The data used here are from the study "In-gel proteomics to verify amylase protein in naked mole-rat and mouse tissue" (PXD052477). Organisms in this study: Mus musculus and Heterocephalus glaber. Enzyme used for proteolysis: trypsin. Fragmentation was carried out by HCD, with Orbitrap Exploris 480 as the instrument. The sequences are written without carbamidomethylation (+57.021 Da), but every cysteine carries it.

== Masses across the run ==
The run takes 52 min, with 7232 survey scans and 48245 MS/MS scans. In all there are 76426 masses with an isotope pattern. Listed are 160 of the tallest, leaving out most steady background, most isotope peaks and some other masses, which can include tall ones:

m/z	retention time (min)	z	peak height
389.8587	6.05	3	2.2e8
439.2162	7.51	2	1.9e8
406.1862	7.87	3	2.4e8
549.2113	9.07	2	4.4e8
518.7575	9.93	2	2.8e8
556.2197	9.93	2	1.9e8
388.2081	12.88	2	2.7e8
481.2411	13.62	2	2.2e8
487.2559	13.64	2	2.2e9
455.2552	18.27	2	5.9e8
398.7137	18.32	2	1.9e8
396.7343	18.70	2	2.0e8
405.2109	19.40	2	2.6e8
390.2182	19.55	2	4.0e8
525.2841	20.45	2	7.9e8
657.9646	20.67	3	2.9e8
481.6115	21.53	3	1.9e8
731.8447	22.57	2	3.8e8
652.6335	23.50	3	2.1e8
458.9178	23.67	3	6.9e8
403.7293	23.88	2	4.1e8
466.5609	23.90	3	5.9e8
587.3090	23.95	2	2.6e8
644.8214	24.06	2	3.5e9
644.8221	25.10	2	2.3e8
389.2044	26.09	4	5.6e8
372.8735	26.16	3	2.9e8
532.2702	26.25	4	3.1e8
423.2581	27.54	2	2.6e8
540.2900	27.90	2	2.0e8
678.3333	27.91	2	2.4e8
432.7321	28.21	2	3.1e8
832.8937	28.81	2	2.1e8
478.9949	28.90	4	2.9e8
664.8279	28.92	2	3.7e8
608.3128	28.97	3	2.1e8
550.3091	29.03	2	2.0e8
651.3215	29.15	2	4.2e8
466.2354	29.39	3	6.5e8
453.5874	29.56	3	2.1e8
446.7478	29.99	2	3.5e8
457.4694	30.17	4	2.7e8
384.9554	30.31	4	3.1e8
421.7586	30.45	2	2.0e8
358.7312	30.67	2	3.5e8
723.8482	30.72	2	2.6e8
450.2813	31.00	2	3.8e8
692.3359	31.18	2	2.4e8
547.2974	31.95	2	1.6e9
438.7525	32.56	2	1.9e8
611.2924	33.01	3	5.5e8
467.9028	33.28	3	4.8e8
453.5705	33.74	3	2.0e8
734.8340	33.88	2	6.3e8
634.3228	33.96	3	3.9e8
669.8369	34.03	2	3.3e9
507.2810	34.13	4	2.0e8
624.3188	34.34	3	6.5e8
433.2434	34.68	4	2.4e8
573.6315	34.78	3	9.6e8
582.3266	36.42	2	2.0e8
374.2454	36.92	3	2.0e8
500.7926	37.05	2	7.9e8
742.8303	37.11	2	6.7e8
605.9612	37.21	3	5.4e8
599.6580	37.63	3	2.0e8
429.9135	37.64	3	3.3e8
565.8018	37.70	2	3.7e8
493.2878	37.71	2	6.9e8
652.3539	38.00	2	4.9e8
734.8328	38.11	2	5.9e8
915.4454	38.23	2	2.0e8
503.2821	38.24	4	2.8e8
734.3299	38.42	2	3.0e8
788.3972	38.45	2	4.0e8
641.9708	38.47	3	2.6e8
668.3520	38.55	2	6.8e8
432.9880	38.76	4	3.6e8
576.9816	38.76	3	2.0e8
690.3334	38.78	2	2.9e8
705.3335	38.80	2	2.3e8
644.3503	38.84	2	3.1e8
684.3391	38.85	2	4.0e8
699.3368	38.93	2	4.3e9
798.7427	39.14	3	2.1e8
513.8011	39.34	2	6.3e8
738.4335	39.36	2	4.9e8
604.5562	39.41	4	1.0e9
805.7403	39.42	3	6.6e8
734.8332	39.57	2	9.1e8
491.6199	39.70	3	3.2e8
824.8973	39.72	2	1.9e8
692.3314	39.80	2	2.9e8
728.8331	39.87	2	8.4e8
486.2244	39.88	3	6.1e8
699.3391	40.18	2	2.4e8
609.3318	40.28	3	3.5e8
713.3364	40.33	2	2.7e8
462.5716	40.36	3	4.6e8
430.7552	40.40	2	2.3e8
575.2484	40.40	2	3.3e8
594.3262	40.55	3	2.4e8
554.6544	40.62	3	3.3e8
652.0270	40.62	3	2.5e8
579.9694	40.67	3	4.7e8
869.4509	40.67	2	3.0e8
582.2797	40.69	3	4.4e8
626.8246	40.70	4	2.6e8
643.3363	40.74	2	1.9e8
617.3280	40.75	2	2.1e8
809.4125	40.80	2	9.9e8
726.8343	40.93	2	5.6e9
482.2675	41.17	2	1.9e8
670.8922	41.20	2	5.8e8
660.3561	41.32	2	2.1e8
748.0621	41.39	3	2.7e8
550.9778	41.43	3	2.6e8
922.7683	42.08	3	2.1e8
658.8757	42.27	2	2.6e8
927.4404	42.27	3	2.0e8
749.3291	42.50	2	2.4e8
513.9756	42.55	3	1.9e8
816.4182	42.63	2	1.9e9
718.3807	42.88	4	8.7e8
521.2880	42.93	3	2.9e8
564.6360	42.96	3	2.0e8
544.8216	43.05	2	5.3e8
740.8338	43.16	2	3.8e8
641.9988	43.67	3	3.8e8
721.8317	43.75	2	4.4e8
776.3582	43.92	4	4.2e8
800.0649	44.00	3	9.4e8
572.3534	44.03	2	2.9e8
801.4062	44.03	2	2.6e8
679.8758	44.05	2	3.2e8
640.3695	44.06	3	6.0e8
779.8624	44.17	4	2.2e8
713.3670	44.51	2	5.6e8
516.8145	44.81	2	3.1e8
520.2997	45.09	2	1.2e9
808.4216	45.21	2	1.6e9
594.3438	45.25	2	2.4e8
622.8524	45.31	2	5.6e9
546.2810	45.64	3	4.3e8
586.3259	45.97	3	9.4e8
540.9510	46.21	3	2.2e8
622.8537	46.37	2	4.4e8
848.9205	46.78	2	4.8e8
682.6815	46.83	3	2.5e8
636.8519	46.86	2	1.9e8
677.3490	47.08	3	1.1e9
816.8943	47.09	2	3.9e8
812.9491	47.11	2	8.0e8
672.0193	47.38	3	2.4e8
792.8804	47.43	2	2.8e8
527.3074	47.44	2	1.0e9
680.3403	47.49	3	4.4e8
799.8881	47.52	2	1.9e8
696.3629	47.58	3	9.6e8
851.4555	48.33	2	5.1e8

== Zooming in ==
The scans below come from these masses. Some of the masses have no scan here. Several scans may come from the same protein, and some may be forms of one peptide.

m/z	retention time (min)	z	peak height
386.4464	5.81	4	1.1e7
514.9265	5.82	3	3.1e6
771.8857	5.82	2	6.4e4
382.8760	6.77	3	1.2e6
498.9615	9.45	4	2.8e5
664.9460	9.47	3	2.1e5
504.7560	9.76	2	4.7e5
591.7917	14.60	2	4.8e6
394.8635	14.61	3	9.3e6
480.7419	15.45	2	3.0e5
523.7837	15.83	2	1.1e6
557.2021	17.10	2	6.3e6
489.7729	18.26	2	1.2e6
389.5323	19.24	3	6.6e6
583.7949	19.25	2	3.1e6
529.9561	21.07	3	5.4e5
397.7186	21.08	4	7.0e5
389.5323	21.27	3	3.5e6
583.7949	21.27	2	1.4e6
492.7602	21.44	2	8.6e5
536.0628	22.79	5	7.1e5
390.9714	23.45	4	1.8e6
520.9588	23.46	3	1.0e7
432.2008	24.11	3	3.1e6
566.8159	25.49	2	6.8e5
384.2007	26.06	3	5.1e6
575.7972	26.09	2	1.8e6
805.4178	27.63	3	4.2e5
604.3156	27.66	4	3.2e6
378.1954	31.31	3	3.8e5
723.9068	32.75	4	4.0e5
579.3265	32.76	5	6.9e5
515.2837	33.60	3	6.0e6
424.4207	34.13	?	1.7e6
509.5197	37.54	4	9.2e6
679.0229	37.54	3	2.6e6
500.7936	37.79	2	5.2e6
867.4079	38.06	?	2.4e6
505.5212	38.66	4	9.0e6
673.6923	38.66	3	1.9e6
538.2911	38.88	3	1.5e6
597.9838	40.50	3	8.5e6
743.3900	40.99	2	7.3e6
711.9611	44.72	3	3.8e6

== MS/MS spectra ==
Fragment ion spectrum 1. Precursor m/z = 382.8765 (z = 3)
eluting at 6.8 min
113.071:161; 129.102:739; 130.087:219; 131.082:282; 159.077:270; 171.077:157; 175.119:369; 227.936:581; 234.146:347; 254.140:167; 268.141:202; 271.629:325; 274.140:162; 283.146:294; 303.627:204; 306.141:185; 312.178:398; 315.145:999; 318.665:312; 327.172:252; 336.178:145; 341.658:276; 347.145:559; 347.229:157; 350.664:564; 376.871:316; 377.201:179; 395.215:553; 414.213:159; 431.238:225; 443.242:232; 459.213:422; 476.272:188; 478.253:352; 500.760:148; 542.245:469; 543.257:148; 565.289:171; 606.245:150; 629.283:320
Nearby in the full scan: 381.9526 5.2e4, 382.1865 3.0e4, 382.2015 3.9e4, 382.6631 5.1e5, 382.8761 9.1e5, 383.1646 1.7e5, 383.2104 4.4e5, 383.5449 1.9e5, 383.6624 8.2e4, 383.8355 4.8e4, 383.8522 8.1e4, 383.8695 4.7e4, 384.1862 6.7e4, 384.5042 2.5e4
Rank 1: ERQKEELSK
Confidence: very high, 99%
Protein: Dematin (Dmtn, Q9WV69, Mus musculus)
Peak annotations: 129.10 -> y1-H2O | 459.21 -> int(EELS) | 234.15 -> y2 | 376.87 -> prec-H2O+++ | 327.17 -> b5-H2O++ | 431.24 -> y7++ | 130.09 -> y1-NH3 | 268.14 -> b2-H2O | 476.27 -> y4 | 377.20 -> prec-NH3+++ | 414.21 -> b3 | 347.23 -> y3 | 500.76 -> b8++ | 336.18 -> b5++

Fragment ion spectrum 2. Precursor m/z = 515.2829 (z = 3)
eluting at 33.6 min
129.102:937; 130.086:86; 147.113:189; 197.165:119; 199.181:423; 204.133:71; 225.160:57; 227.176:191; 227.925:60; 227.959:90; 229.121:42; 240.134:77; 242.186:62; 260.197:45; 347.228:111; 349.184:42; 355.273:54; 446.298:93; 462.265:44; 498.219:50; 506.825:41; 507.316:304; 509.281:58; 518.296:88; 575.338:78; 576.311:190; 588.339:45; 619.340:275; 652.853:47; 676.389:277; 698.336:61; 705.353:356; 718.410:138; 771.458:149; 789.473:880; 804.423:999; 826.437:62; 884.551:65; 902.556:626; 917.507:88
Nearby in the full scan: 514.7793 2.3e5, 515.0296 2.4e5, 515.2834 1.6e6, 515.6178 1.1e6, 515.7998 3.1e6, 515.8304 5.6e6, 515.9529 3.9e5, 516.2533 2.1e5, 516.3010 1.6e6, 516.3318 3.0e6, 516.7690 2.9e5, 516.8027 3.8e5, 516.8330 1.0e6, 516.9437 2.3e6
Rank 1: (pyro)-QKEELSKVTSNLGK
Confidence: very high, 99%
Protein: Dematin (Dmtn, Q9WV69, Mus musculus)
Peak annotations: 129.10 -> y1-H2O | 619.34 -> y6 | 147.11 -> y1 | 718.41 -> y7 | 518.30 -> y5 | 130.09 -> y1-NH3 | 240.13 -> b2 | 204.13 -> y2 | 826.44 -> b7 | 698.34 -> b6 | 509.28 -> prec-H2O+++ | 498.22 -> b4 | 652.85 -> y12++ | 588.34 -> y11++
Probable co-eluting peptide: KLLTEVSLK (2+, m/z 515.83): 242.19 -> b2 | 260.20 -> y2 | 347.23 -> y3 | 355.27 -> b3 | 446.30 -> y4 | 575.34 -> y5 | 676.39 -> y6 | 771.46 -> b7 | 789.47 -> y7 | 884.55 -> b8 | 902.56 -> y8

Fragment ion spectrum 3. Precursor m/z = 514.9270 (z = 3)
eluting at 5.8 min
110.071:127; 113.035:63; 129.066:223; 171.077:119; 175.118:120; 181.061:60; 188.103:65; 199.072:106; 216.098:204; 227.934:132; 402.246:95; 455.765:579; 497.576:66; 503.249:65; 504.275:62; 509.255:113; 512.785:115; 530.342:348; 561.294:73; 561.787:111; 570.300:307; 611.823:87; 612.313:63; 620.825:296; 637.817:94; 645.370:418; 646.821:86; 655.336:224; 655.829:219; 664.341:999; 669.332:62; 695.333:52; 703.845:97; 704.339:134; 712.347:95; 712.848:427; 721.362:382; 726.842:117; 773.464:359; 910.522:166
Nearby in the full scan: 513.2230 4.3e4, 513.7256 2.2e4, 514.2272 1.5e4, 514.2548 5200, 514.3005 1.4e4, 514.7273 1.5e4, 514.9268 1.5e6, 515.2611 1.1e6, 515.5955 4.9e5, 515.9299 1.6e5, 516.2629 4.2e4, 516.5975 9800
Rank 1: TNSTN(deam)NHKDKNLR
Confidence: high, 85%
Next best: TNSTNN(deam)HKDKNLR (very low, 10%)
Protein: Neuroplastin (Nptn, P97300, Mus musculus)
Peak annotations under the best match: 664.34 -> y11++ | 455.77 -> y7++ | 712.85 -> y12-NH3++ | 645.37 -> y5 | 721.36 -> y12++ | 773.46 -> y6 | 530.34 -> y4 | 570.30 -> y9++ | 620.83 -> y10++ | 655.34 -> y11-H2O++ | 655.83 -> y11-NH3++ | 216.10 -> b2 | 910.52 -> y7 | 110.07 -> immonium H | 175.12 -> y1 | 512.79 -> y8++ | 509.26 -> prec-NH3+++ | 561.79 -> y9-NH3++ | 199.07 -> b2-NH3 | 402.25 -> y3 | 611.82 -> y10-H2O++ | 561.29 -> y9-H2O++ | 188.10 -> a2 | 612.31 -> y10-NH3++ | 504.28 -> y8-NH3++

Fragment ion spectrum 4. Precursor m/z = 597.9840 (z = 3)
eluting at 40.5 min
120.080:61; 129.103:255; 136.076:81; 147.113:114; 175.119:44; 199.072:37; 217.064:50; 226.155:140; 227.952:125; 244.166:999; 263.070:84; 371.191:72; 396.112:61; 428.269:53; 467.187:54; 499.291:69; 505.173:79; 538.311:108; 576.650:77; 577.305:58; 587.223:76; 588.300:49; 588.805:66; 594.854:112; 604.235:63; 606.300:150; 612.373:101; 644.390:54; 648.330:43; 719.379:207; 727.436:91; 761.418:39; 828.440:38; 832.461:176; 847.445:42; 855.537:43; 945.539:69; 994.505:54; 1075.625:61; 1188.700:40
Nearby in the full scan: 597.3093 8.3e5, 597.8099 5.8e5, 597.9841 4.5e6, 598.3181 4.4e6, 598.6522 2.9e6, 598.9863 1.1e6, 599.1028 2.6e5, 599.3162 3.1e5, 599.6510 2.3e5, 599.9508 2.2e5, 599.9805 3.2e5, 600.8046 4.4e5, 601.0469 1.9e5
Rank 1: M(ox)DNQVLGYKDLAAIPK
Confidence: very high, 99%
Protein: Dematin (Dmtn, Q9WV69, Mus musculus)
Peak annotations: 244.17 -> y2 | 129.10 -> y1-H2O | 226.16 -> y2-H2O | 147.11 -> y1 | 594.85 -> y11++ | 538.31 -> y10++ | 727.44 -> y7 | 263.07 -> b2 | 136.08 -> immonium Y | 505.17 -> b4 | 576.65 -> prec-CH4SO+++ | 371.19 -> int(DLAA) | 604.24 -> b5 | 1075.63 -> y10 | 644.39 -> y12++ | 428.27 -> y8++ | 855.54 -> y8 | 1188.70 -> y11 | 199.07 -> b2-CH4SO

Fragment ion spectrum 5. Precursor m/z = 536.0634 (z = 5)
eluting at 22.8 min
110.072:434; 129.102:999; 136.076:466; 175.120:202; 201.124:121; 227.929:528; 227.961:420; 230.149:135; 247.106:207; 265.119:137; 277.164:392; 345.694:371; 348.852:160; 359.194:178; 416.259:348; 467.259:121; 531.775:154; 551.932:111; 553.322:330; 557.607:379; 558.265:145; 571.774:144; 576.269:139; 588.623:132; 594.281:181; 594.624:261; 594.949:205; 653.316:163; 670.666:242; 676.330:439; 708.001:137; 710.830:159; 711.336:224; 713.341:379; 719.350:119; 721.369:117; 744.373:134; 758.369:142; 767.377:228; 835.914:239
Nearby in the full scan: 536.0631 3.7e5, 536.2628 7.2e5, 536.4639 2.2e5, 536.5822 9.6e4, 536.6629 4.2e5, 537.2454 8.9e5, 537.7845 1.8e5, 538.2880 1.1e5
Rank 1: TKEYQDLQHLDNEEKDHHQLR
Confidence: very high, 99%
Protein: Asialoglycoprotein receptor 1 (LOC101707146, G5B5A0, Heterocephalus glaber)
Peak annotations: 136.08 -> immonium Y | 676.33 -> y16+++ | 110.07 -> immonium H | 277.16 -> y4++ | 557.61 -> y13+++ | 345.69 -> y5++ | 416.26 -> y3 | 553.32 -> y4 | 835.91 -> y13++ | 767.38 -> y12++ | 711.34 -> y11++ isotope | 175.12 -> y1 | 359.19 -> b3 | 653.32 -> y10++ | 710.83 -> y11++ | 531.78 -> y8++ | 758.37 -> y12-H2O++ | 230.15 -> b2 | 467.26 -> y7++

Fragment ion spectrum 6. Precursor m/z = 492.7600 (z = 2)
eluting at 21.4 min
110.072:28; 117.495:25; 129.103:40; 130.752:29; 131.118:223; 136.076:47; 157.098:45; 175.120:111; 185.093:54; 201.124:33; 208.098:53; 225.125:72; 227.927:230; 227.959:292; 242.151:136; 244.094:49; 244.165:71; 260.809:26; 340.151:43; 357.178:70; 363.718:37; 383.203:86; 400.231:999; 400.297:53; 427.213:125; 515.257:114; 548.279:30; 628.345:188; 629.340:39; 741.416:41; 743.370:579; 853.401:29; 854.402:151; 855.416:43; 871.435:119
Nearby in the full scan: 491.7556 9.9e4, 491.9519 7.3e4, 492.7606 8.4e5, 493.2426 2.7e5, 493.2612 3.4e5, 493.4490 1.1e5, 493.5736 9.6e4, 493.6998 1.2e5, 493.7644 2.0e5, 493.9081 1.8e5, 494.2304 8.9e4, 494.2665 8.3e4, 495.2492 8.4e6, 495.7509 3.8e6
Rank 1: LQDIDPQR
Confidence: very high, 99%
Protein: Leucine-rich repeat LGI family member 3 (Lgi3, Q8K406, Mus musculus)
Peak annotations: 400.23 -> y3 | 743.37 -> y6 | 628.35 -> y5 | 854.40 -> y7-NH3 | 242.15 -> b2 | 427.21 -> y7-H2O++ | 871.44 -> y7 | 515.26 -> y4 | 175.12 -> y1 | 383.20 -> y3-NH3 | 225.13 -> b2-NH3 | 357.18 -> b3 | 244.09 -> int(QD) | 340.15 -> b3-NH3

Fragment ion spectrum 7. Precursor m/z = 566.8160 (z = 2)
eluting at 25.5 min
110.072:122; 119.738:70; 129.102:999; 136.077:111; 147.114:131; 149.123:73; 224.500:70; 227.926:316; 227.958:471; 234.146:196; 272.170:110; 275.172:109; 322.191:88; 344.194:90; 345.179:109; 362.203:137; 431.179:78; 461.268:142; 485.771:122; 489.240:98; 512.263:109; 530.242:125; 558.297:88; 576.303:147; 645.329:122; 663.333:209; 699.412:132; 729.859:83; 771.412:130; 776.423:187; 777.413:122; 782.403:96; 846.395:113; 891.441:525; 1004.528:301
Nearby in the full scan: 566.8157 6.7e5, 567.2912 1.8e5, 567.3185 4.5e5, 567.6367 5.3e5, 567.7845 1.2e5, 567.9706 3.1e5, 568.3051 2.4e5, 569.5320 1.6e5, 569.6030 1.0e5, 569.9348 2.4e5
Rank 1: KLDLSN(deam)VQSK
Confidence: high, 95%
Protein: Microtubule-associated protein tau (Mapt, P10637, Mus musculus)
Peak annotations: 129.10 -> y1-H2O | 891.44 -> y8 | 1004.53 -> y9 | 663.33 -> y6 | 234.15 -> y2 | 776.42 -> y7 | 576.30 -> y5 | 461.27 -> y4 | 362.20 -> y3 | 147.11 -> y1 | 771.41 -> b7 | 645.33 -> y6-H2O | 345.18 -> y3-NH3 | 344.19 -> y3-H2O | 558.30 -> prec-NH3++ | 431.18 -> int(DLSN(deam))

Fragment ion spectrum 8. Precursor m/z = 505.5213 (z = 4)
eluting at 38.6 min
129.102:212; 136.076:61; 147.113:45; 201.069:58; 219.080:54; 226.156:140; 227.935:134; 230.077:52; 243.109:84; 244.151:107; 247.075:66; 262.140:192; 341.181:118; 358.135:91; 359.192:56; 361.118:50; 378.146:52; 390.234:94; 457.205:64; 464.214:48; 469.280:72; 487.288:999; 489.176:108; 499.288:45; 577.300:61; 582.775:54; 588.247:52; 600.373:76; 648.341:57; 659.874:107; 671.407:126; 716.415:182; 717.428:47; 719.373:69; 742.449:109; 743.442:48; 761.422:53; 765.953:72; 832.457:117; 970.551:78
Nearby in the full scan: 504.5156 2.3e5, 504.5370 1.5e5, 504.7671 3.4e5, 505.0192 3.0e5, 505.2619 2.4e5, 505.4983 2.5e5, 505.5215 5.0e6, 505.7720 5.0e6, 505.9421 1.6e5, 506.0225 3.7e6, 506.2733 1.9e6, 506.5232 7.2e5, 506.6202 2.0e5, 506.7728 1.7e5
Rank 1: MDNQVLGYKDLAAIPKDK
Confidence: very high, 99%
Protein: Dematin (Dmtn, Q9WV69, Mus musculus)
Peak annotations: 487.29 -> y4 | 129.10 -> y1-H2O | 262.14 -> y2 | 716.42 -> y13++ | 226.16 -> int(PK) | 671.41 -> y6 | 341.18 -> int(PKD) | 742.45 -> y7 | 489.18 -> b4 | 659.87 -> y12++ | 244.15 -> y4++ | 390.23 -> y3 | 358.14 -> int(DNQ) | 243.11 -> int(NQ) | 970.55 -> y9 | 600.37 -> y5 | 469.28 -> y4-H2O | 765.95 -> y14++ | 247.08 -> b2 | 457.21 -> int(DNQV) | 136.08 -> immonium Y | 219.08 -> a2 | 582.78 -> b10++ | 230.08 -> int(DN) | 588.25 -> b5 | 361.12 -> b3 | 464.21 -> int(GYKD) | 147.11 -> y1

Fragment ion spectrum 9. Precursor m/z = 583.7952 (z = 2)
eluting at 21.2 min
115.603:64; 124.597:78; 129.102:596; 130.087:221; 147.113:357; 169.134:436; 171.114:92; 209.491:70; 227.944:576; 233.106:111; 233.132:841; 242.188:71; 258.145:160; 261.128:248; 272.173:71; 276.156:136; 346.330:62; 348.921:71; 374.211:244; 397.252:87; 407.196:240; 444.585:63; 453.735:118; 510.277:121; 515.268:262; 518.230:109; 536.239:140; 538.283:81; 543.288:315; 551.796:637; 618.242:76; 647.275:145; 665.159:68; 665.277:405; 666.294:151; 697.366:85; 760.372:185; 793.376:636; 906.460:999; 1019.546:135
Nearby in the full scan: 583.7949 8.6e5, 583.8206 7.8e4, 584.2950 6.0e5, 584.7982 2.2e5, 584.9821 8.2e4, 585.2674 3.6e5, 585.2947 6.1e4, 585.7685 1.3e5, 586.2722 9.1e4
Rank 1: M(ox)ILKEEMEK
Confidence: very high, 99%
Protein: Dematin (Dmtn, Q9WV69, Mus musculus)
Peak annotations: 906.46 -> y7 | 233.13 -> a2 | 551.80 -> prec-CH4SO++ | 793.38 -> y6 | 129.10 -> y1-H2O | 665.28 -> y5 | 147.11 -> y1 | 261.13 -> b2 | 374.21 -> b3 | 407.20 -> y3 | 130.09 -> y1-NH3 | 258.15 -> y2-H2O | 647.28 -> y5-H2O | 536.24 -> y4 | 276.16 -> y2 | 1019.55 -> y8 | 510.28 -> y8++ | 453.74 -> y7++ | 518.23 -> y4-H2O | 242.19 -> int(LK)

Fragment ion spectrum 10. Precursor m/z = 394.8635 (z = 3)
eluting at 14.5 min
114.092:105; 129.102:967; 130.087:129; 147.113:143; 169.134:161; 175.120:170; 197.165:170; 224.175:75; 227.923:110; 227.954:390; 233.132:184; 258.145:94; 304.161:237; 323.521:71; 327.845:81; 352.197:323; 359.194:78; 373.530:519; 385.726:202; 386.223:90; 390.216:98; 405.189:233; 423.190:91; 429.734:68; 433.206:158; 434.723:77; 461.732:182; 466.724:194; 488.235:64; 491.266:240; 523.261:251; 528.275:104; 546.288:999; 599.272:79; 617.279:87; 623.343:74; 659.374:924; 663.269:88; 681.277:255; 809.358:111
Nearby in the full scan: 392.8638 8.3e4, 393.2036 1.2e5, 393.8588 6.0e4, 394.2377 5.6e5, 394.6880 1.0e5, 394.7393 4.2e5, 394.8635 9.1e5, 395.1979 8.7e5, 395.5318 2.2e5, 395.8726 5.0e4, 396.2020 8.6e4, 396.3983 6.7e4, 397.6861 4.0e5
Against scan 9, the neutral mass is about 15.99 Da heavier. Recurring here: scan 9's y1. Shifted by that mass, divided by the ion's charge: scan 9's y3 to 423.19, y5 to 681.28, y7++ to 461.73.
Rank 1: M(ox)ILKEEM(ox)EK
Confidence: very high, 99%
Protein: Dematin (Dmtn, Q9WV69, Mus musculus)
Peak annotations: 129.10 -> y1-H2O | 373.53 -> prec-CH4SO+++ | 681.28 -> y5 | 405.19 -> y6++ | 233.13 -> a2 | 461.73 -> y7++ | 147.11 -> y1 | 130.09 -> y1-NH3 | 258.15 -> y2-H2O | 423.19 -> y3 | 663.27 -> y5-H2O | 617.28 -> y5-CH4SO | 359.19 -> y3-CH4SO | 429.73 -> y7-CH4SO++ | 488.24 -> y4-CH4SO

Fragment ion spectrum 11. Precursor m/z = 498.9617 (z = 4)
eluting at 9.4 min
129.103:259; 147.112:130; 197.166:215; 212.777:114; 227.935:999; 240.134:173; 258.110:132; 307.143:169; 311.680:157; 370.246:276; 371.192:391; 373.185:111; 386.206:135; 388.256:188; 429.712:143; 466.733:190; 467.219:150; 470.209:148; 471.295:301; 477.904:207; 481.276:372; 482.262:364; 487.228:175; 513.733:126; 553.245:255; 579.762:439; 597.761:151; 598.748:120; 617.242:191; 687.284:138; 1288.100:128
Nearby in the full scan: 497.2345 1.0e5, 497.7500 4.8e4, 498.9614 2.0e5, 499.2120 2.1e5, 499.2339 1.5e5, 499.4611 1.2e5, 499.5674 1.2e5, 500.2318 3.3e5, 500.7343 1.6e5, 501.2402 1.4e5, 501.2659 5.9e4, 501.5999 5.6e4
Rank 1: RSENKNEGQDAM(ox)M(ox)YCK
Confidence: very high, 99%
Protein: Neuroplastin (Nptn, P97300, Mus musculus)
Peak annotations: 579.76 -> b10++ | 129.10 -> y1-H2O | 553.25 -> y4-CH4SO | 617.24 -> y4 | 487.23 -> b4 | 307.14 -> y2 | 470.21 -> y3 | 429.71 -> b7++ | 147.11 -> y1 | 513.73 -> b9-NH3++ | 373.19 -> b3

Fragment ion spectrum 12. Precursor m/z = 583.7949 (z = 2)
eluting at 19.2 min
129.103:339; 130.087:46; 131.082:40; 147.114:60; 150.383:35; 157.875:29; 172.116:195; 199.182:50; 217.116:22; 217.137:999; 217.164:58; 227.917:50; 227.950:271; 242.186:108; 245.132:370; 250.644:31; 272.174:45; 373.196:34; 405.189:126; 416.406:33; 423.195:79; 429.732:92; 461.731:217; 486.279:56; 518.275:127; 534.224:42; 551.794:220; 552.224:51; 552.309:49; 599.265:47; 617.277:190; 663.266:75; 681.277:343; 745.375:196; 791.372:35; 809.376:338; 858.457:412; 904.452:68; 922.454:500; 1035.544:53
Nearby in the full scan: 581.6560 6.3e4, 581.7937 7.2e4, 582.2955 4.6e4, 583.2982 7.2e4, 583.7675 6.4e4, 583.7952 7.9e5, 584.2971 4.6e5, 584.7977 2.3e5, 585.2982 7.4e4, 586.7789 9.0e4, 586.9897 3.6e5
Compared with scan 10, the neutral mass is about 15.99 Da lighter. Recurring here: that scan's y1, y3, y5, y6++ and y7++.
Rank 1: MILKEEM(ox)EK
Confidence: very high, 99%
Protein: Dematin (Dmtn, Q9WV69, Mus musculus)
Peak annotations: 217.14 -> a2 | 922.45 -> y7 | 858.46 -> y7-CH4SO | 245.13 -> b2 | 681.28 -> y5 | 129.10 -> y1-H2O | 809.38 -> y6 | 551.79 -> prec-CH4SO++ | 461.73 -> y7++ | 745.38 -> y6-CH4SO | 617.28 -> y5-CH4SO | 518.28 -> y8++ | 405.19 -> y6++ | 242.19 -> int(LK) | 429.73 -> y7-CH4SO++ | 423.20 -> y3 | 663.27 -> y5-H2O | 904.45 -> y7-H2O | 147.11 -> y1 | 486.28 -> y8-CH4SO++ | 1035.54 -> y8 | 130.09 -> y1-NH3 | 534.22 -> y4-H2O | 791.37 -> y6-H2O

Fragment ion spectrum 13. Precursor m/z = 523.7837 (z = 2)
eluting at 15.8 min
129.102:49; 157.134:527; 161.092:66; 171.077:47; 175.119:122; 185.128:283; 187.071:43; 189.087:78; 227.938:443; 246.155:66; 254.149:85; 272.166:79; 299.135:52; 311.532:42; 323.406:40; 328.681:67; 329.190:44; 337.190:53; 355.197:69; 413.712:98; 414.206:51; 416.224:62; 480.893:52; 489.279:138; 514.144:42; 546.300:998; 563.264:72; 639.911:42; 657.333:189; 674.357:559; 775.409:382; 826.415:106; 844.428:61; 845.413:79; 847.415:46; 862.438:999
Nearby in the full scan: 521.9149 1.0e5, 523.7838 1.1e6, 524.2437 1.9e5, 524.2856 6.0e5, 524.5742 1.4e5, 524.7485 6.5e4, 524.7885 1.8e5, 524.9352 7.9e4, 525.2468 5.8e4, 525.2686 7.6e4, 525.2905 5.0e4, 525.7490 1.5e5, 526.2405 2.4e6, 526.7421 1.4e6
Rank 1: ALSTQGGSVAR
Confidence: very high, 99%
Protein: Asialoglycoprotein receptor 1 (LOC101707146, G5B5A0, Heterocephalus glaber)
Peak annotations: 862.44 -> y9 | 546.30 -> y6 | 674.36 -> y7 | 157.13 -> a2 | 775.41 -> y8 | 185.13 -> b2 | 657.33 -> y7-NH3 | 489.28 -> y5 | 175.12 -> y1 | 254.15 -> b3-H2O | 845.41 -> y9-NH3 | 189.09 -> int(ST) | 355.20 -> b4-H2O | 328.68 -> y7-H2O++ | 246.16 -> y2 | 161.09 -> int(ST-CO) | 844.43 -> y9-H2O | 171.08 -> int(ST-H2O)

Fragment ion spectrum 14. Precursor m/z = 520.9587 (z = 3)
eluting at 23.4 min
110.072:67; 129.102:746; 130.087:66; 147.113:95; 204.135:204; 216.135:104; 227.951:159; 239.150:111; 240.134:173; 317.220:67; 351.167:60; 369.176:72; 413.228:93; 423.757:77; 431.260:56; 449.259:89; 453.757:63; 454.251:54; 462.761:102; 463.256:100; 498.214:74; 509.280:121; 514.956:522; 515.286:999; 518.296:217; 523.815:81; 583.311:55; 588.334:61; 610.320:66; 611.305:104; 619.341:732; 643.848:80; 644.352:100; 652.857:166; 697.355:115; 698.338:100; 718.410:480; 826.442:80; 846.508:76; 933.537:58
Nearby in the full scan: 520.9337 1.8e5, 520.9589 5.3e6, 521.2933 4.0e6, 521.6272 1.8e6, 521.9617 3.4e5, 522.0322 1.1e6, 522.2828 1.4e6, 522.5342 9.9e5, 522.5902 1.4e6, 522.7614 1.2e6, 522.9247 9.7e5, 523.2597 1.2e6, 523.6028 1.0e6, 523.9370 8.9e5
Compared with scan 2, this peptide measures about 17.03 Da heavier. Recurring here: scan 2's y1, y2, y5, y6, y7, y11++ and y12++.
Rank 1: QKEELSKVTSNLGK
Confidence: very high, 99%
Protein: Dematin (Dmtn, Q9WV69, Mus musculus)
Peak annotations: 515.29 -> prec-NH3+++ | 129.10 -> y1-H2O | 619.34 -> y6 | 514.96 -> prec-H2O+++ | 718.41 -> y7 | 518.30 -> y5 | 204.14 -> y2 | 240.13 -> b2-NH3 | 652.86 -> y12++ | 697.36 -> b6-H2O | 239.15 -> b2-H2O | 216.14 -> y4++ | 611.31 -> b5-NH3 | 462.76 -> b8-H2O++ | 698.34 -> b6-NH3 | 644.35 -> y12-H2O++ isotope | 463.26 -> b8-NH3++ | 147.11 -> y1 | 413.23 -> b7-H2O++ | 523.82 -> y10++ | 643.85 -> y12-H2O++ | 423.76 -> y8++ | 846.51 -> y8 | 369.18 -> b3-NH3 | 317.22 -> y3 | 610.32 -> b5-H2O | 130.09 -> y1-NH3 | 588.33 -> y11++ | 933.54 -> y9 | 431.26 -> y4

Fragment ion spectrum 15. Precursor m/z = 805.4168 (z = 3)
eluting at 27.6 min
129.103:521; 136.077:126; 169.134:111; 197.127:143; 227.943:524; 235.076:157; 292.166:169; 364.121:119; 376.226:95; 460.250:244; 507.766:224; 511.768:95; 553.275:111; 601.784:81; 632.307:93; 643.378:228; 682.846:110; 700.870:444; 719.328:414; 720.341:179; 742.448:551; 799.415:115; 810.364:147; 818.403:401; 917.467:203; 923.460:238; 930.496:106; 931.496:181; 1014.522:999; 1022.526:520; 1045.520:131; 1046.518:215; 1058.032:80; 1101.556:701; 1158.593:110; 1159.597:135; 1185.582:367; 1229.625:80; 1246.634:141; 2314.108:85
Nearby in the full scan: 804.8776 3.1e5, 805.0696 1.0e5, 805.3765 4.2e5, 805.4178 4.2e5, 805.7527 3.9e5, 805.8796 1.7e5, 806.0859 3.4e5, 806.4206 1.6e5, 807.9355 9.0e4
Rank 1: AKTDHGAEIVYKSPVVSGDTSPR
Confidence: very high, 98%
Protein: Microtubule-associated protein tau (Mapt, P10637, Mus musculus)
Peak annotations: 1014.52 -> y10 | 1101.56 -> y11 | 1022.53 -> b10 | 700.87 -> b13++ | 719.33 -> y7 | 818.40 -> y8 | 1185.58 -> b11 | 460.25 -> y4 | 923.46 -> b9 | 507.77 -> y10++ | 917.47 -> y9 | 931.50 -> y18++ | 292.17 -> int(YK) | 810.36 -> b8 | 197.13 -> int(PV) | 136.08 -> immonium Y | 799.42 -> prec-H2O+++ | 553.28 -> b5 | 169.13 -> int(PV-CO) | 376.23 -> int(IVY) | 511.77 -> b10++ | 632.31 -> y6 | 1229.63 -> y12
Probable co-eluting peptide: M(ox)SESLDTADPAVTGAK (2+, m/z 804.88): 235.08 -> b2 | 364.12 -> b3 | 643.38 -> y7 | 930.50 -> y10 | 1045.52 -> y11

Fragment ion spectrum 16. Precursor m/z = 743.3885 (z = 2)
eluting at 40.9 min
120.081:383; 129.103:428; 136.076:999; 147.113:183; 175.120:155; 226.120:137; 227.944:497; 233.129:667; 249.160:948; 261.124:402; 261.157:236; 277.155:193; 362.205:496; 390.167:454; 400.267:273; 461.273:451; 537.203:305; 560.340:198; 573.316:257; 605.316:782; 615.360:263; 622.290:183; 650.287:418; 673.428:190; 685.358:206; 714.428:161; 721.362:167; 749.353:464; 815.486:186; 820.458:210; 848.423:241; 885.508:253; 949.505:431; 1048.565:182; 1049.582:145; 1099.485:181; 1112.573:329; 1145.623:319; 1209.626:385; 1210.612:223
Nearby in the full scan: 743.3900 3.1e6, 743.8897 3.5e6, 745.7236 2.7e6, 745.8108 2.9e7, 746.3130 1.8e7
Rank 1: IYPYEM(ox)LVVTNK
Confidence: very high, 99%
Protein: Dematin (Dmtn, Q9WV69, Mus musculus)
Peak annotations: 136.08 -> immonium Y | 249.16 -> a2 | 605.32 -> y10++ | 233.13 -> int(YP-CO) | 362.21 -> y3 | 749.35 -> b6-CH4SO | 390.17 -> int(PYE) | 461.27 -> y4 | 949.51 -> y8 | 129.10 -> y1-H2O | 650.29 -> int(PYEM(ox)L) | 261.12 -> int(YP) | 1209.63 -> y10 | 1112.57 -> y9 | 1145.62 -> y10-CH4SO | 537.20 -> int(PYEM(ox)) | 573.32 -> y10-CH4SO++ | 885.51 -> y8-CH4SO | 261.16 -> y2 | 820.46 -> y7 | 560.34 -> y5 | 277.16 -> b2 | 673.43 -> y6 | 147.11 -> y1 | 1048.57 -> y9-CH4SO

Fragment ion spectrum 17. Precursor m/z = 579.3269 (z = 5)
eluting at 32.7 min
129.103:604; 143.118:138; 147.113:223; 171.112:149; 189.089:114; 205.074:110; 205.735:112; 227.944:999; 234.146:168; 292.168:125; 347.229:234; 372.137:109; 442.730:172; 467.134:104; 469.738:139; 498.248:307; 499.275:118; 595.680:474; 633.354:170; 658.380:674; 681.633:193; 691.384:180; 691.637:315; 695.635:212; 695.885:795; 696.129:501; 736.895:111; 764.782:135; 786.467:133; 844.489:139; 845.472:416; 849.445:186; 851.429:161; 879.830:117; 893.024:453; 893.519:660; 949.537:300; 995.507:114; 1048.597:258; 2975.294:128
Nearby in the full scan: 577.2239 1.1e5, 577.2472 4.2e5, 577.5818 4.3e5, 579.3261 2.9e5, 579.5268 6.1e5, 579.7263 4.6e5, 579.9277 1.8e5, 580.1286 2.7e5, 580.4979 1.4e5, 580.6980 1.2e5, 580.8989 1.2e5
Rank 1: IGSTENLKHQPGGGKVQIVYKPVDLSK
Confidence: high, 90%
Protein: a variant or close relative of Microtubule-associated protein tau (Mapt, P10637, Mus musculus)
Peak annotations: 658.38 -> y6 | 893.52 -> y17++ isotope | 129.10 -> y1-H2O | 595.68 -> y17+++ | 893.02 -> y17++ | 845.47 -> y23+++ | 949.54 -> y8 | 1048.60 -> y9 | 347.23 -> y3 | 147.11 -> y1 | 234.15 -> y2 | 171.11 -> b2 | 844.49 -> y16++ | 143.12 -> a2 | 786.47 -> y7

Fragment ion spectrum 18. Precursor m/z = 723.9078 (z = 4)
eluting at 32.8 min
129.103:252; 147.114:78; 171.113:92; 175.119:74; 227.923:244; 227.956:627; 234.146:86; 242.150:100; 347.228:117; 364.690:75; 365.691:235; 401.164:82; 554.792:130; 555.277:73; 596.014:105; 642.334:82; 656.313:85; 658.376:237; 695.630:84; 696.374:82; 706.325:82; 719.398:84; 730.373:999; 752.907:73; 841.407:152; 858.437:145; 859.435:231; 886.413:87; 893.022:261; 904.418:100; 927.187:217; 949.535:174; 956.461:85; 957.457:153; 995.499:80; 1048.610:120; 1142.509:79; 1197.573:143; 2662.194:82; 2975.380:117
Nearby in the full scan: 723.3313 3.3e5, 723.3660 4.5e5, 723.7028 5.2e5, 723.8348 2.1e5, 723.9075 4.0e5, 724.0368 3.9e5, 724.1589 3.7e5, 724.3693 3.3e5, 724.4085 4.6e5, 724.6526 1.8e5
Same neutral mass as scan 17, at another charge and at about the same time. Shared peaks include that scan's b2, y1, y2, y3, y6, y8, y9 and y17++.
Rank 1: IGSTENLKHQPGGGKVQIVYKPVDLSK
Confidence: high, 90%
Protein: a variant or close relative of Microtubule-associated protein tau (Mapt, P10637, Mus musculus)
Peak annotations: 893.02 -> y17++ | 129.10 -> y1-H2O | 658.38 -> y6 | 927.19 -> y26+++ | 949.54 -> y8 | 554.79 -> b10++ | 1048.61 -> y9 | 347.23 -> y3 | 171.11 -> b2 | 234.15 -> y2 | 719.40 -> prec-H2O++++ | 147.11 -> y1 | 752.91 -> b15++

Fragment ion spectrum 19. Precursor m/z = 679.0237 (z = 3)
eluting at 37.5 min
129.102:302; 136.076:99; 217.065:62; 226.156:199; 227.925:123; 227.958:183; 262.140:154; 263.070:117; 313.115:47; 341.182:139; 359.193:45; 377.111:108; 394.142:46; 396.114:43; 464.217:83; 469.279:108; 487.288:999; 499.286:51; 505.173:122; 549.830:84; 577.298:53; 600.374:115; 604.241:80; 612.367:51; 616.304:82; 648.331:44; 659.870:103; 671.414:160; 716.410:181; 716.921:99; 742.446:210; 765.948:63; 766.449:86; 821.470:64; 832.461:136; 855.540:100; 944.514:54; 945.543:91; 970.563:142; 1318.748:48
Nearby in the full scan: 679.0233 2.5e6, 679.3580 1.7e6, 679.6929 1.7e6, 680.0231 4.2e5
Against scan 8, this peptide measures about 15.99 Da heavier. The peaks in common include that scan's y4, y5, y6, y7, y9, y12++, y13++ and y14++. Moved by the same mass: scan 8's b2 to 263.07, b3 to 377.11, b4 to 505.17, b5 to 604.24.
Rank 1: M(ox)DNQVLGYKDLAAIPKDK
Confidence: very high, 99%
Protein: Dematin (Dmtn, Q9WV69, Mus musculus)
Peak annotations: 487.29 -> y4 | 129.10 -> y1-H2O | 742.45 -> y7 | 226.16 -> int(PK) | 716.41 -> y13++ | 671.41 -> y6 | 262.14 -> y2 | 970.56 -> y9 | 341.18 -> int(PKD) | 505.17 -> b4 | 263.07 -> b2 | 600.37 -> y5 | 469.28 -> y4-H2O | 377.11 -> b3 | 659.87 -> y12++ | 855.54 -> y8 | 136.08 -> immonium Y | 766.45 -> y14++ isotope | 549.83 -> y10++ | 464.22 -> int(GYKD) | 604.24 -> b5 | 821.47 -> y15-NH3++ | 765.95 -> y14++ | 944.51 -> y17++ | 1318.75 -> y12 | 313.12 -> b3-CH4SO

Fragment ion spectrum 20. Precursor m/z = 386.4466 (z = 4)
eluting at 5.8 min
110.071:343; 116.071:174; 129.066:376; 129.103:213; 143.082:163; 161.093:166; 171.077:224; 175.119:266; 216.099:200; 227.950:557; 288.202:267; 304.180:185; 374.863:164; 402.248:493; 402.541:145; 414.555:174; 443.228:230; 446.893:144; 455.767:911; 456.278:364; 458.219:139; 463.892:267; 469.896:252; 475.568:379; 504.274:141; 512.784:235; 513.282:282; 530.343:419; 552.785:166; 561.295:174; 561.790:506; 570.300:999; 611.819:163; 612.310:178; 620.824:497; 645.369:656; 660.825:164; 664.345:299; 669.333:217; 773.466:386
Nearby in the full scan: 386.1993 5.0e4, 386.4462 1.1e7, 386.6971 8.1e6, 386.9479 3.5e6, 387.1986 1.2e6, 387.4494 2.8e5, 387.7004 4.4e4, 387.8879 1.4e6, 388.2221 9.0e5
The same neutral mass as scan 3, in a different charge state and at about the same time. A modification may sit on another residue here, which would move the fragments between the two sites. Recurring here: scan 3's y3, y4, y5, y6, y7++, y9++, y10++ and y11++.
Rank 1: TNSTNN(deam)HKDKNLR
Confidence: low, 55%
Next best: TNSTN(deam)NHKDKNLR (low, 45%)
Protein: Neuroplastin (Nptn, P97300, Mus musculus)
Peak annotations under the best match: 570.30 -> y9++ | 455.77 -> y7++ | 645.37 -> y5 | 561.79 -> y9-NH3++ | 620.82 -> y10++ | 402.25 -> y3 | 530.34 -> y4 | 773.47 -> y6 | 110.07 -> immonium H | 664.35 -> y11++ | 513.28 -> y8++ | 288.20 -> y2 | 175.12 -> y1 | 443.23 -> y11+++ | 216.10 -> b2 | 304.18 -> y7+++ | 612.31 -> y10-NH3++ | 561.30 -> y9-H2O++ | 611.82 -> y10-H2O++ | 504.27 -> y8-H2O++

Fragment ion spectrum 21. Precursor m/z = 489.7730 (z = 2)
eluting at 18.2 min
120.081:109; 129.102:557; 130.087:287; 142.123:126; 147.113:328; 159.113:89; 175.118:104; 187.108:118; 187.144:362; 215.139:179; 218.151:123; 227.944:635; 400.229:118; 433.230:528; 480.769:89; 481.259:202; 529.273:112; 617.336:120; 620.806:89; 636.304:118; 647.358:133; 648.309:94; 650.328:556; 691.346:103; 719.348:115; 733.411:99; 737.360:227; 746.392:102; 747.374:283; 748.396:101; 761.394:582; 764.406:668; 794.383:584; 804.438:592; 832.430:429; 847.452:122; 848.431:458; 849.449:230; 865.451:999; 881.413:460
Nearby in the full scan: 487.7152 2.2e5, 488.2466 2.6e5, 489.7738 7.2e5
Rank 1: LTFRENAK
Confidence: very high, 99%
Protein: Microtubule-associated protein tau (Mapt, P10637, Mus musculus)
Peak annotations: 865.45 -> y7 | 764.41 -> y6 | 804.44 -> a7 | 761.39 -> b6 | 129.10 -> y1-H2O | 433.23 -> y7++ | 848.43 -> y7-NH3 | 832.43 -> b7 | 187.14 -> a2 | 147.11 -> y1 | 130.09 -> y1-NH3 | 747.37 -> y6-NH3 | 481.26 -> prec-NH3++ | 215.14 -> b2 | 647.36 -> b5 | 218.15 -> y2 | 847.45 -> y7-H2O | 617.34 -> y5 | 120.08 -> immonium F | 746.39 -> y6-H2O | 480.77 -> prec-H2O++
Probable co-eluting peptide: VSGSPSSGFR (2+, m/z 490.74): 175.12 -> y1 | 187.11 -> b2 | 650.33 -> y6 | 737.36 -> y7 | 794.38 -> y8 | 881.41 -> y9

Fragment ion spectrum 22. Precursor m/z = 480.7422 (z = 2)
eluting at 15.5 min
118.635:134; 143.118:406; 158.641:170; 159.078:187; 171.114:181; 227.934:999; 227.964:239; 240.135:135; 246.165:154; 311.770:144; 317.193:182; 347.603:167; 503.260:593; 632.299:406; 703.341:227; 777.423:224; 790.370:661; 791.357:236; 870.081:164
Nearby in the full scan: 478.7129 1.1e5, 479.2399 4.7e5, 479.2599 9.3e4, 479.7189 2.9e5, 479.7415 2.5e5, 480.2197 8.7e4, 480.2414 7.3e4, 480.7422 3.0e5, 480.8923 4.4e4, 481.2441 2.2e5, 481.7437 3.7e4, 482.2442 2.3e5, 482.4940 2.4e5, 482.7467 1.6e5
Rank 1: GLSAEGEAAR
Confidence: very high, 99%
Protein: Testis-specific Y-encoded-like protein 4 (Tspyl4, G5C157, Heterocephalus glaber)
Peak annotations: 790.37 -> y8 | 503.26 -> y5 | 143.12 -> a2 | 632.30 -> y6 | 703.34 -> y7 | 159.08 -> int(SA) | 317.19 -> y3 | 171.11 -> b2 | 240.14 -> b3-H2O

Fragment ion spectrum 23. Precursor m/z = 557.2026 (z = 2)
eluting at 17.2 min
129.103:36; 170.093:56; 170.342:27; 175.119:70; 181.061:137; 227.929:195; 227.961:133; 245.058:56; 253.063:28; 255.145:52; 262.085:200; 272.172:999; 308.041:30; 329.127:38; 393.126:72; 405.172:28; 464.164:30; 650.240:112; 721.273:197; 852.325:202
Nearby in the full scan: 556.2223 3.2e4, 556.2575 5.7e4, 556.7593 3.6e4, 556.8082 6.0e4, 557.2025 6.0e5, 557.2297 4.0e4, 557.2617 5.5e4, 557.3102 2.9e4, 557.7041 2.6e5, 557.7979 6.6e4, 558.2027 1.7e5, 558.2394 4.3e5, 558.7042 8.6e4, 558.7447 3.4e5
Rank 1: no reliable match

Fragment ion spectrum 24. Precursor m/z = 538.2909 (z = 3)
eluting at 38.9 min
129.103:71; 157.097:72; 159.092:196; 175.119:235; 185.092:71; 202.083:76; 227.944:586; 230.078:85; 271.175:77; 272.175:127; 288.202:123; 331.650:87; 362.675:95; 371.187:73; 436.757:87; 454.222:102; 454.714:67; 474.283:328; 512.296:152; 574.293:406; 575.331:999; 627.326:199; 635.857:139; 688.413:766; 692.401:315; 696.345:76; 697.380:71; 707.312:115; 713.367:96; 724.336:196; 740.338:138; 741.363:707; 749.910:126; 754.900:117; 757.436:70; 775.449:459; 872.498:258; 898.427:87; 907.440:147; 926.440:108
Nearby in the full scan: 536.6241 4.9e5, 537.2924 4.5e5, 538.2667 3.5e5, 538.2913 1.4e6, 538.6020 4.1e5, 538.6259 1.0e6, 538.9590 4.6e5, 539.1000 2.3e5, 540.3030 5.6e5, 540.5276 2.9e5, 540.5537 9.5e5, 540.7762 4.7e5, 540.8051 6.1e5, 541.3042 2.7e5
Rank 1: NDLRQNPSITWIR
Confidence: very high, 99%
Protein: Neuroplastin (Nptn, P97300, Mus musculus)
Peak annotations: 575.33 -> y4 | 688.41 -> y5 | 741.36 -> b6 | 775.45 -> y6 | 474.28 -> y3 | 692.40 -> y11++ | 872.50 -> y7 | 175.12 -> y1 | 627.33 -> b5 | 159.09 -> immonium W | 724.34 -> b6-NH3 | 512.30 -> int(LRQN) | 907.44 -> b8-H2O | 635.86 -> y10++ | 749.91 -> y12++ | 288.20 -> y2 | 454.22 -> b8-H2O++ | 713.37 -> a6 | 362.68 -> b6-NH3++ | 436.76 -> y7++ | 230.08 -> b2 | 271.18 -> y2-NH3 | 202.08 -> a2 | 371.19 -> b6++ | 157.10 -> int(PS-CO) | 185.09 -> int(PS) | 757.44 -> y6-H2O | 454.71 -> b8-NH3++

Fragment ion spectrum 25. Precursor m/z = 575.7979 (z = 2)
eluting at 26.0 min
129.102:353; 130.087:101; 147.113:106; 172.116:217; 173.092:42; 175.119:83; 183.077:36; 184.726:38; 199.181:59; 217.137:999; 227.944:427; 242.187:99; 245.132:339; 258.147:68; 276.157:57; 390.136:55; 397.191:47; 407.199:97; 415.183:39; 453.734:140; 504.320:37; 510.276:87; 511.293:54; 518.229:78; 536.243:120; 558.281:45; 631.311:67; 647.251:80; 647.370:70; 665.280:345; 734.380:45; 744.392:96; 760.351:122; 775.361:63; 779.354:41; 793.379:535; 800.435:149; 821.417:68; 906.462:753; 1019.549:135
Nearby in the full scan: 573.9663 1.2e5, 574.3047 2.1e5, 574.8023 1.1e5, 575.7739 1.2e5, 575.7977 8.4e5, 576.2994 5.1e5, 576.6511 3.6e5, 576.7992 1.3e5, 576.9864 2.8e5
Relative to scan 12, this peptide measures about 15.99 Da lighter. Recurring here: that scan's b2 and y1. Shifted by that mass, divided by the ion's charge: that scan's y3 to 407.20, y5 to 665.28, y6 to 793.38, y6++ to 397.19, y7 to 906.46.
Rank 1: MILKEEMEK
Confidence: very high, 99%
Protein: Dematin (Dmtn, Q9WV69, Mus musculus)
Peak annotations: 217.14 -> a2 | 906.46 -> y7 | 793.38 -> y6 | 129.10 -> y1-H2O | 665.28 -> y5 | 245.13 -> b2 | 453.73 -> y7++ | 1019.55 -> y8 | 536.24 -> y4 | 147.11 -> y1 | 130.09 -> y1-NH3 | 242.19 -> int(LK) | 407.20 -> y3 | 744.39 -> b6 | 510.28 -> y8++ | 518.23 -> y4-H2O | 258.15 -> y2-H2O | 775.36 -> y6-H2O | 276.16 -> y2 | 390.14 -> int(EEM) | 397.19 -> y6++

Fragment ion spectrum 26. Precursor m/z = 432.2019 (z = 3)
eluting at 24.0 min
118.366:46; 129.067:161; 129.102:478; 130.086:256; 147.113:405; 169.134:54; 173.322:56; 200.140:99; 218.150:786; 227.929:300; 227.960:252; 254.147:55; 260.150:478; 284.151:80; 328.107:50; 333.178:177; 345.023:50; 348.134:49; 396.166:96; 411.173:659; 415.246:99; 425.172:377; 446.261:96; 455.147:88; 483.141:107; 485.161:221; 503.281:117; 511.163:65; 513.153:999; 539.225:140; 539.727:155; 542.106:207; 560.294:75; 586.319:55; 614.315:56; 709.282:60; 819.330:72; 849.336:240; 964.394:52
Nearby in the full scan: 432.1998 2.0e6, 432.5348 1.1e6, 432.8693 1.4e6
Rank 1: unknown

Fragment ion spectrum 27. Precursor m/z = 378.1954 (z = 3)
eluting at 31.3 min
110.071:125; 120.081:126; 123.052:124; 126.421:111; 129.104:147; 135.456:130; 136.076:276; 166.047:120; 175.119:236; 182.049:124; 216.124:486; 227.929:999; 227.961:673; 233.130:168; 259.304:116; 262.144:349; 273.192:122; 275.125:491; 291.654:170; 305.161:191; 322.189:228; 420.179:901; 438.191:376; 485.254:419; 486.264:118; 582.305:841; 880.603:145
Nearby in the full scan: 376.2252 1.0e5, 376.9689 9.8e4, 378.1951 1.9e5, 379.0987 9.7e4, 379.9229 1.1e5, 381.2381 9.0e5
Rank 1: HHYIPYFR
Confidence: very high, 99%
Protein: Isoform 3 of Actin-binding LIM protein 2 (Ablim2, Q8BL65-3, Mus musculus) (or a close relative)
Peak annotations: 420.18 -> b3-H2O | 582.31 -> y4 | 275.13 -> b2 | 485.25 -> y3 | 438.19 -> b3 | 136.08 -> immonium Y | 175.12 -> y1 | 322.19 -> y2 | 305.16 -> y2-NH3 | 291.65 -> y4++ | 120.08 -> immonium F | 110.07 -> immonium H

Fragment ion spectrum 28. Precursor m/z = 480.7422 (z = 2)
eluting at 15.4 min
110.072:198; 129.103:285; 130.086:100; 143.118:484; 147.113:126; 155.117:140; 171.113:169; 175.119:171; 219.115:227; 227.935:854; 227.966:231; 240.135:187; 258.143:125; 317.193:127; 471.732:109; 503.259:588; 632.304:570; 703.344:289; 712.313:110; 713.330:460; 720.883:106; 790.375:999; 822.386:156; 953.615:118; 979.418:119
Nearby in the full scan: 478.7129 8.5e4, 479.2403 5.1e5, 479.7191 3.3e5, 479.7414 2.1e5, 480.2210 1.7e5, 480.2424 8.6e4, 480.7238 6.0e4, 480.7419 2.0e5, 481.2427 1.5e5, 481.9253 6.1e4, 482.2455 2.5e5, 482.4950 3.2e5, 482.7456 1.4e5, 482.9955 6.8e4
Same precursor as scan 22 and at about the same time. The peaks in common include that scan's b2, y3, y5, y6, y7 and y8.
Rank 1: GLSAEGEAAR
Confidence: very high, 99%
Protein: Testis-specific Y-encoded-like protein 4 (Tspyl4, G5C157, Heterocephalus glaber)
Peak annotations: 790.38 -> y8 | 503.26 -> y5 | 632.30 -> y6 | 143.12 -> a2 | 703.34 -> y7 | 240.14 -> b3-H2O | 175.12 -> y1 | 171.11 -> b2 | 317.19 -> y3 | 258.14 -> b3 | 471.73 -> prec-H2O++

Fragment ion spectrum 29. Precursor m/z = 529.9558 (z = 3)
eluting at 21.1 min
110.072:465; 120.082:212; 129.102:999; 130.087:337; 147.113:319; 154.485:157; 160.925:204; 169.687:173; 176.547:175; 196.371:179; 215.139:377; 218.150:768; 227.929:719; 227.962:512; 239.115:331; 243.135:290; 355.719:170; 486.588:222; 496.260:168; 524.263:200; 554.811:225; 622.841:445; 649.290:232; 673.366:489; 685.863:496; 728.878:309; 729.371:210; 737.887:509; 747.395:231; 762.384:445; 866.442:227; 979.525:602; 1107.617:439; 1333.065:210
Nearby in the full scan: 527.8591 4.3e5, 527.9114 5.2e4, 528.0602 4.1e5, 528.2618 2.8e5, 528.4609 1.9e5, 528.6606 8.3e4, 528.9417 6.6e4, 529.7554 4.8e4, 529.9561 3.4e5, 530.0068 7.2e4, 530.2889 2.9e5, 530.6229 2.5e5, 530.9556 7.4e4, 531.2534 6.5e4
Compared with scan 21, this peptide measures about 609.31 Da heavier. The peaks in common include scan 21's y1 and y2. Moved by the same mass, divided by the ion's charge: that scan's y7++ to 737.89 (y12++ here).
Rank 1: IETHKLTFREN(deam)AK
Confidence: very high, 98%
Protein: Microtubule-associated protein tau (Mapt, P10637, Mus musculus)
Peak annotations: 129.10 -> y1-H2O | 218.15 -> y2 | 979.53 -> y8 | 737.89 -> y12++ | 685.86 -> b11++ | 673.37 -> y11++ | 110.07 -> immonium H | 622.84 -> y10++ | 1107.62 -> y9 | 215.14 -> a2 | 130.09 -> y1-NH3 | 239.12 -> int(TH) | 147.11 -> y1 | 728.88 -> y12-H2O++ | 243.14 -> b2 | 866.44 -> y7 | 554.81 -> b9-H2O++ | 120.08 -> immonium F | 729.37 -> y12-NH3++

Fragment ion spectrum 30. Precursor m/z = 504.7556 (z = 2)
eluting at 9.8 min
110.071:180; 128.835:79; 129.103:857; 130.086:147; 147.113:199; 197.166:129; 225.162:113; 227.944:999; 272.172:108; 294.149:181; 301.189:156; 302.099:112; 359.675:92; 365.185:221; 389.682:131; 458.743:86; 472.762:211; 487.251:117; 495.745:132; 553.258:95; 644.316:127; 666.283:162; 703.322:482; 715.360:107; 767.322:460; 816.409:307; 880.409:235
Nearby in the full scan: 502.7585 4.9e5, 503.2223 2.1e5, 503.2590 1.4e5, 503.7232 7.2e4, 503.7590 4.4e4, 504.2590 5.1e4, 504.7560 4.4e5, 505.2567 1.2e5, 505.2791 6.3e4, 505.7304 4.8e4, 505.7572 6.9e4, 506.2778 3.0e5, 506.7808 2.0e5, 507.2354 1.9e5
Rank 1: KDALESAM(ox)K
Confidence: very high, 99%
Protein: Protein transport protein Sec16A (Sec16a, E9QAT4, Mus musculus)
Peak annotations: 129.10 -> y1-H2O | 816.41 -> y8-CH4SO | 880.41 -> y8 | 365.19 -> y3 | 147.11 -> y1 | 294.15 -> y2 | 301.19 -> y3-CH4SO | 130.09 -> y1-NH3 | 715.36 -> b7

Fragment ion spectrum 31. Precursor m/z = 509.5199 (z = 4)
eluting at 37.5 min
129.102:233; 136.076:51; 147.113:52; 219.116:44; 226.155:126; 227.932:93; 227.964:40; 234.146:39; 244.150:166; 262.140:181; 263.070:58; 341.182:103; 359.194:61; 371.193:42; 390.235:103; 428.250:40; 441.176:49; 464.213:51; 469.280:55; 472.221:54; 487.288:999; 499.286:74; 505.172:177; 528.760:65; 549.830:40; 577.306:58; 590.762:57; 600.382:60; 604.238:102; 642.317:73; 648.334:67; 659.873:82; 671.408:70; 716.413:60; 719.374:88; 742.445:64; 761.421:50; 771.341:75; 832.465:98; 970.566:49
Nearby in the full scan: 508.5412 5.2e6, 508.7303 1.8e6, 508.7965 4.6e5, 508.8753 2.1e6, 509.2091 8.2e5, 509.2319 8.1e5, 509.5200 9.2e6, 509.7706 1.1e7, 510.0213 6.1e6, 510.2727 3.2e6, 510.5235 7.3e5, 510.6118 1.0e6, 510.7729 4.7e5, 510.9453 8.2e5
Same neutral mass as scan 19, in a different charge state and at about the same time. Shared peaks include that scan's y2, y4, y6, y7, y9, y10++, y12++ and y13++.
Rank 1: M(ox)DNQVLGYKDLAAIPKDK
Confidence: very high, 99%
Protein: Dematin (Dmtn, Q9WV69, Mus musculus)
Peak annotations: 487.29 -> y4 | 129.10 -> y1-H2O | 262.14 -> y2 | 505.17 -> b4 | 244.15 -> y4++ | 226.16 -> int(PK) | 341.18 -> int(PKD) | 390.24 -> y3 | 604.24 -> b5 | 659.87 -> y12++ | 671.41 -> y6 | 742.45 -> y7 | 716.41 -> y13++ | 263.07 -> b2 | 590.76 -> b10++ | 469.28 -> y4-H2O | 147.11 -> y1 | 464.21 -> int(GYKD) | 136.08 -> immonium Y | 441.18 -> b4-CH4SO | 970.57 -> y9 | 371.19 -> int(DLAA) | 428.25 -> int(KDLA) | 549.83 -> y10++

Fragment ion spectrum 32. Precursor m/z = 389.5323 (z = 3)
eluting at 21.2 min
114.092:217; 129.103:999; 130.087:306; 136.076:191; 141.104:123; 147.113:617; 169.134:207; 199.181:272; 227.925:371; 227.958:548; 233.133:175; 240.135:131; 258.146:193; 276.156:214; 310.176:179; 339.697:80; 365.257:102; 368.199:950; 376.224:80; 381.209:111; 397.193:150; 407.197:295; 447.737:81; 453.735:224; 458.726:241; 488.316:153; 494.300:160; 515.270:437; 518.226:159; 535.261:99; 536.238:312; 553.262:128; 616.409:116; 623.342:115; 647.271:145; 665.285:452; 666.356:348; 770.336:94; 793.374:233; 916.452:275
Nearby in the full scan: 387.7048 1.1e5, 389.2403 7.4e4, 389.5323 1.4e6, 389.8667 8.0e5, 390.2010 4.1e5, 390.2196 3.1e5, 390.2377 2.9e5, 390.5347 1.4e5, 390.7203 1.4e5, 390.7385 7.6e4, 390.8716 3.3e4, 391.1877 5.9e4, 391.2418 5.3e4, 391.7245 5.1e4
The same neutral mass as scan 9, in a different charge state and at about the same time. Shared peaks include scan 9's y1, y2, y3, y4, y5, y6 and y7++.
Rank 1: M(ox)ILKEEMEK
Confidence: very high, 99%
Protein: Dematin (Dmtn, Q9WV69, Mus musculus)
Peak annotations: 129.10 -> y1-H2O | 368.20 -> prec-CH4SO+++ | 147.11 -> y1 | 665.29 -> y5 | 536.24 -> y4 | 130.09 -> y1-NH3 | 407.20 -> y3 | 793.37 -> y6 | 453.74 -> y7++ | 276.16 -> y2 | 258.15 -> y2-H2O | 233.13 -> a2 | 518.23 -> y4-H2O | 397.19 -> y6++ | 647.27 -> y5-H2O

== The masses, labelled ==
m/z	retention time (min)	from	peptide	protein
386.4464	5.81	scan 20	TNSTNN(deam)HKDKNLR (site uncertain)	Nptn
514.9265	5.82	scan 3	TNSTN(deam)NHKDKNLR (site uncertain)	Nptn
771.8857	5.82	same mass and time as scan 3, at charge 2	TNSTN(deam)NHKDKNLR (site uncertain)	Nptn
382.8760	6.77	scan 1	ERQKEELSK	Dmtn
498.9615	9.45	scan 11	RSENKNEGQDAM(ox)M(ox)YCK	Nptn
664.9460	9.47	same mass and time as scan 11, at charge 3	RSENKNEGQDAM(ox)M(ox)YCK	Nptn
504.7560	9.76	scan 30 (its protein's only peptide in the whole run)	KDALESAM(ox)K	Sec16a (rests on one peptide)
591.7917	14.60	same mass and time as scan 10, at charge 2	M(ox)ILKEEM(ox)EK	Dmtn
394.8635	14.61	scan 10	M(ox)ILKEEM(ox)EK	Dmtn
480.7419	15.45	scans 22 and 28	GLSAEGEAAR	Tspyl4
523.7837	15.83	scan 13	ALSTQGGSVAR	Asialoglycoprotein receptor 1 (G5B5A0)
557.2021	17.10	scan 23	unknown	-
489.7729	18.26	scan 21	LTFRENAK	Mapt
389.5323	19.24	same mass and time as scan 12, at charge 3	MILKEEM(ox)EK	Dmtn
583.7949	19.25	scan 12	MILKEEM(ox)EK	Dmtn
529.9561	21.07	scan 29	IETHKLTFREN(deam)AK	Mapt
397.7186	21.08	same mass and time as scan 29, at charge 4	IETHKLTFREN(deam)AK	Mapt
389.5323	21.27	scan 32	M(ox)ILKEEMEK	Dmtn
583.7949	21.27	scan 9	M(ox)ILKEEMEK	Dmtn
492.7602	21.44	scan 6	LQDIDPQR	Lgi3
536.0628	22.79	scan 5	TKEYQDLQHLDNEEKDHHQLR	Asialoglycoprotein receptor 1 (G5B5A0)
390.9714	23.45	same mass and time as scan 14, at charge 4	QKEELSKVTSNLGK	Dmtn
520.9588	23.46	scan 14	QKEELSKVTSNLGK	Dmtn
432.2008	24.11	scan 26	unknown	-
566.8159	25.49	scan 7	KLDLSN(deam)VQSK	Mapt
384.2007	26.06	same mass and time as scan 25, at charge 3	MILKEEMEK	Dmtn
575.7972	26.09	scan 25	MILKEEMEK	Dmtn
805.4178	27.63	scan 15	AKTDHGAEIVYKSPVVSGDTSPR	Mapt
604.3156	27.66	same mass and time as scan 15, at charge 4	AKTDHGAEIVYKSPVVSGDTSPR	Mapt
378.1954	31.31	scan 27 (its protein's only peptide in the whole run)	HHYIPYFR	Ablim2 (or a close relative) (rests on one peptide)
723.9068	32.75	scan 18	IGSTENLKHQPGGGKVQIVYKPVDLSK	a variant or close relative of Mapt
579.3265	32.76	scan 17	IGSTENLKHQPGGGKVQIVYKPVDLSK	a variant or close relative of Mapt
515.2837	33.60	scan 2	(pyro)-QKEELSKVTSNLGK	Dmtn
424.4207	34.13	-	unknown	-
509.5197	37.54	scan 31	M(ox)DNQVLGYKDLAAIPKDK	Dmtn
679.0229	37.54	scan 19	M(ox)DNQVLGYKDLAAIPKDK	Dmtn
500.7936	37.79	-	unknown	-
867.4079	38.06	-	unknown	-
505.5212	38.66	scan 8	MDNQVLGYKDLAAIPKDK	Dmtn
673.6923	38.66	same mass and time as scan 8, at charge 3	MDNQVLGYKDLAAIPKDK	Dmtn
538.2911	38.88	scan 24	NDLRQNPSITWIR	Nptn
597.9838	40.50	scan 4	M(ox)DNQVLGYKDLAAIPK	Dmtn
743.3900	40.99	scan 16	IYPYEM(ox)LVVTNK	Dmtn
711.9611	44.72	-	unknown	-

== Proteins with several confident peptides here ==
- Scans 1, 2, 4, 8, 9, 10, 12, 14, 16, 19, 25, 31 and 32: 6 peptides of Dematin (Dmtn, Q9WV69, Mus musculus). These scans cover residues 34-51, 235-259 and 342-353 of its 405 residues.
- Scans 3, 11, 20 and 24: 3 peptides of Neuroplastin (Nptn, P97300, Mus musculus). These scans cover residues 125-137, 244-259 and 380-392 of its 397 residues.
- Scans 5 and 13: 2 peptides of Asialoglycoprotein receptor 1 (LOC101707146, G5B5A0, Heterocephalus glaber). These scans cover residues 2-22 and 90-100 of its 291 residues.
- Scans 7, 15, 17, 18, 21 and 29: 5 peptides of Microtubule-associated protein tau (Mapt, P10637, Mus musculus) or of its close relatives.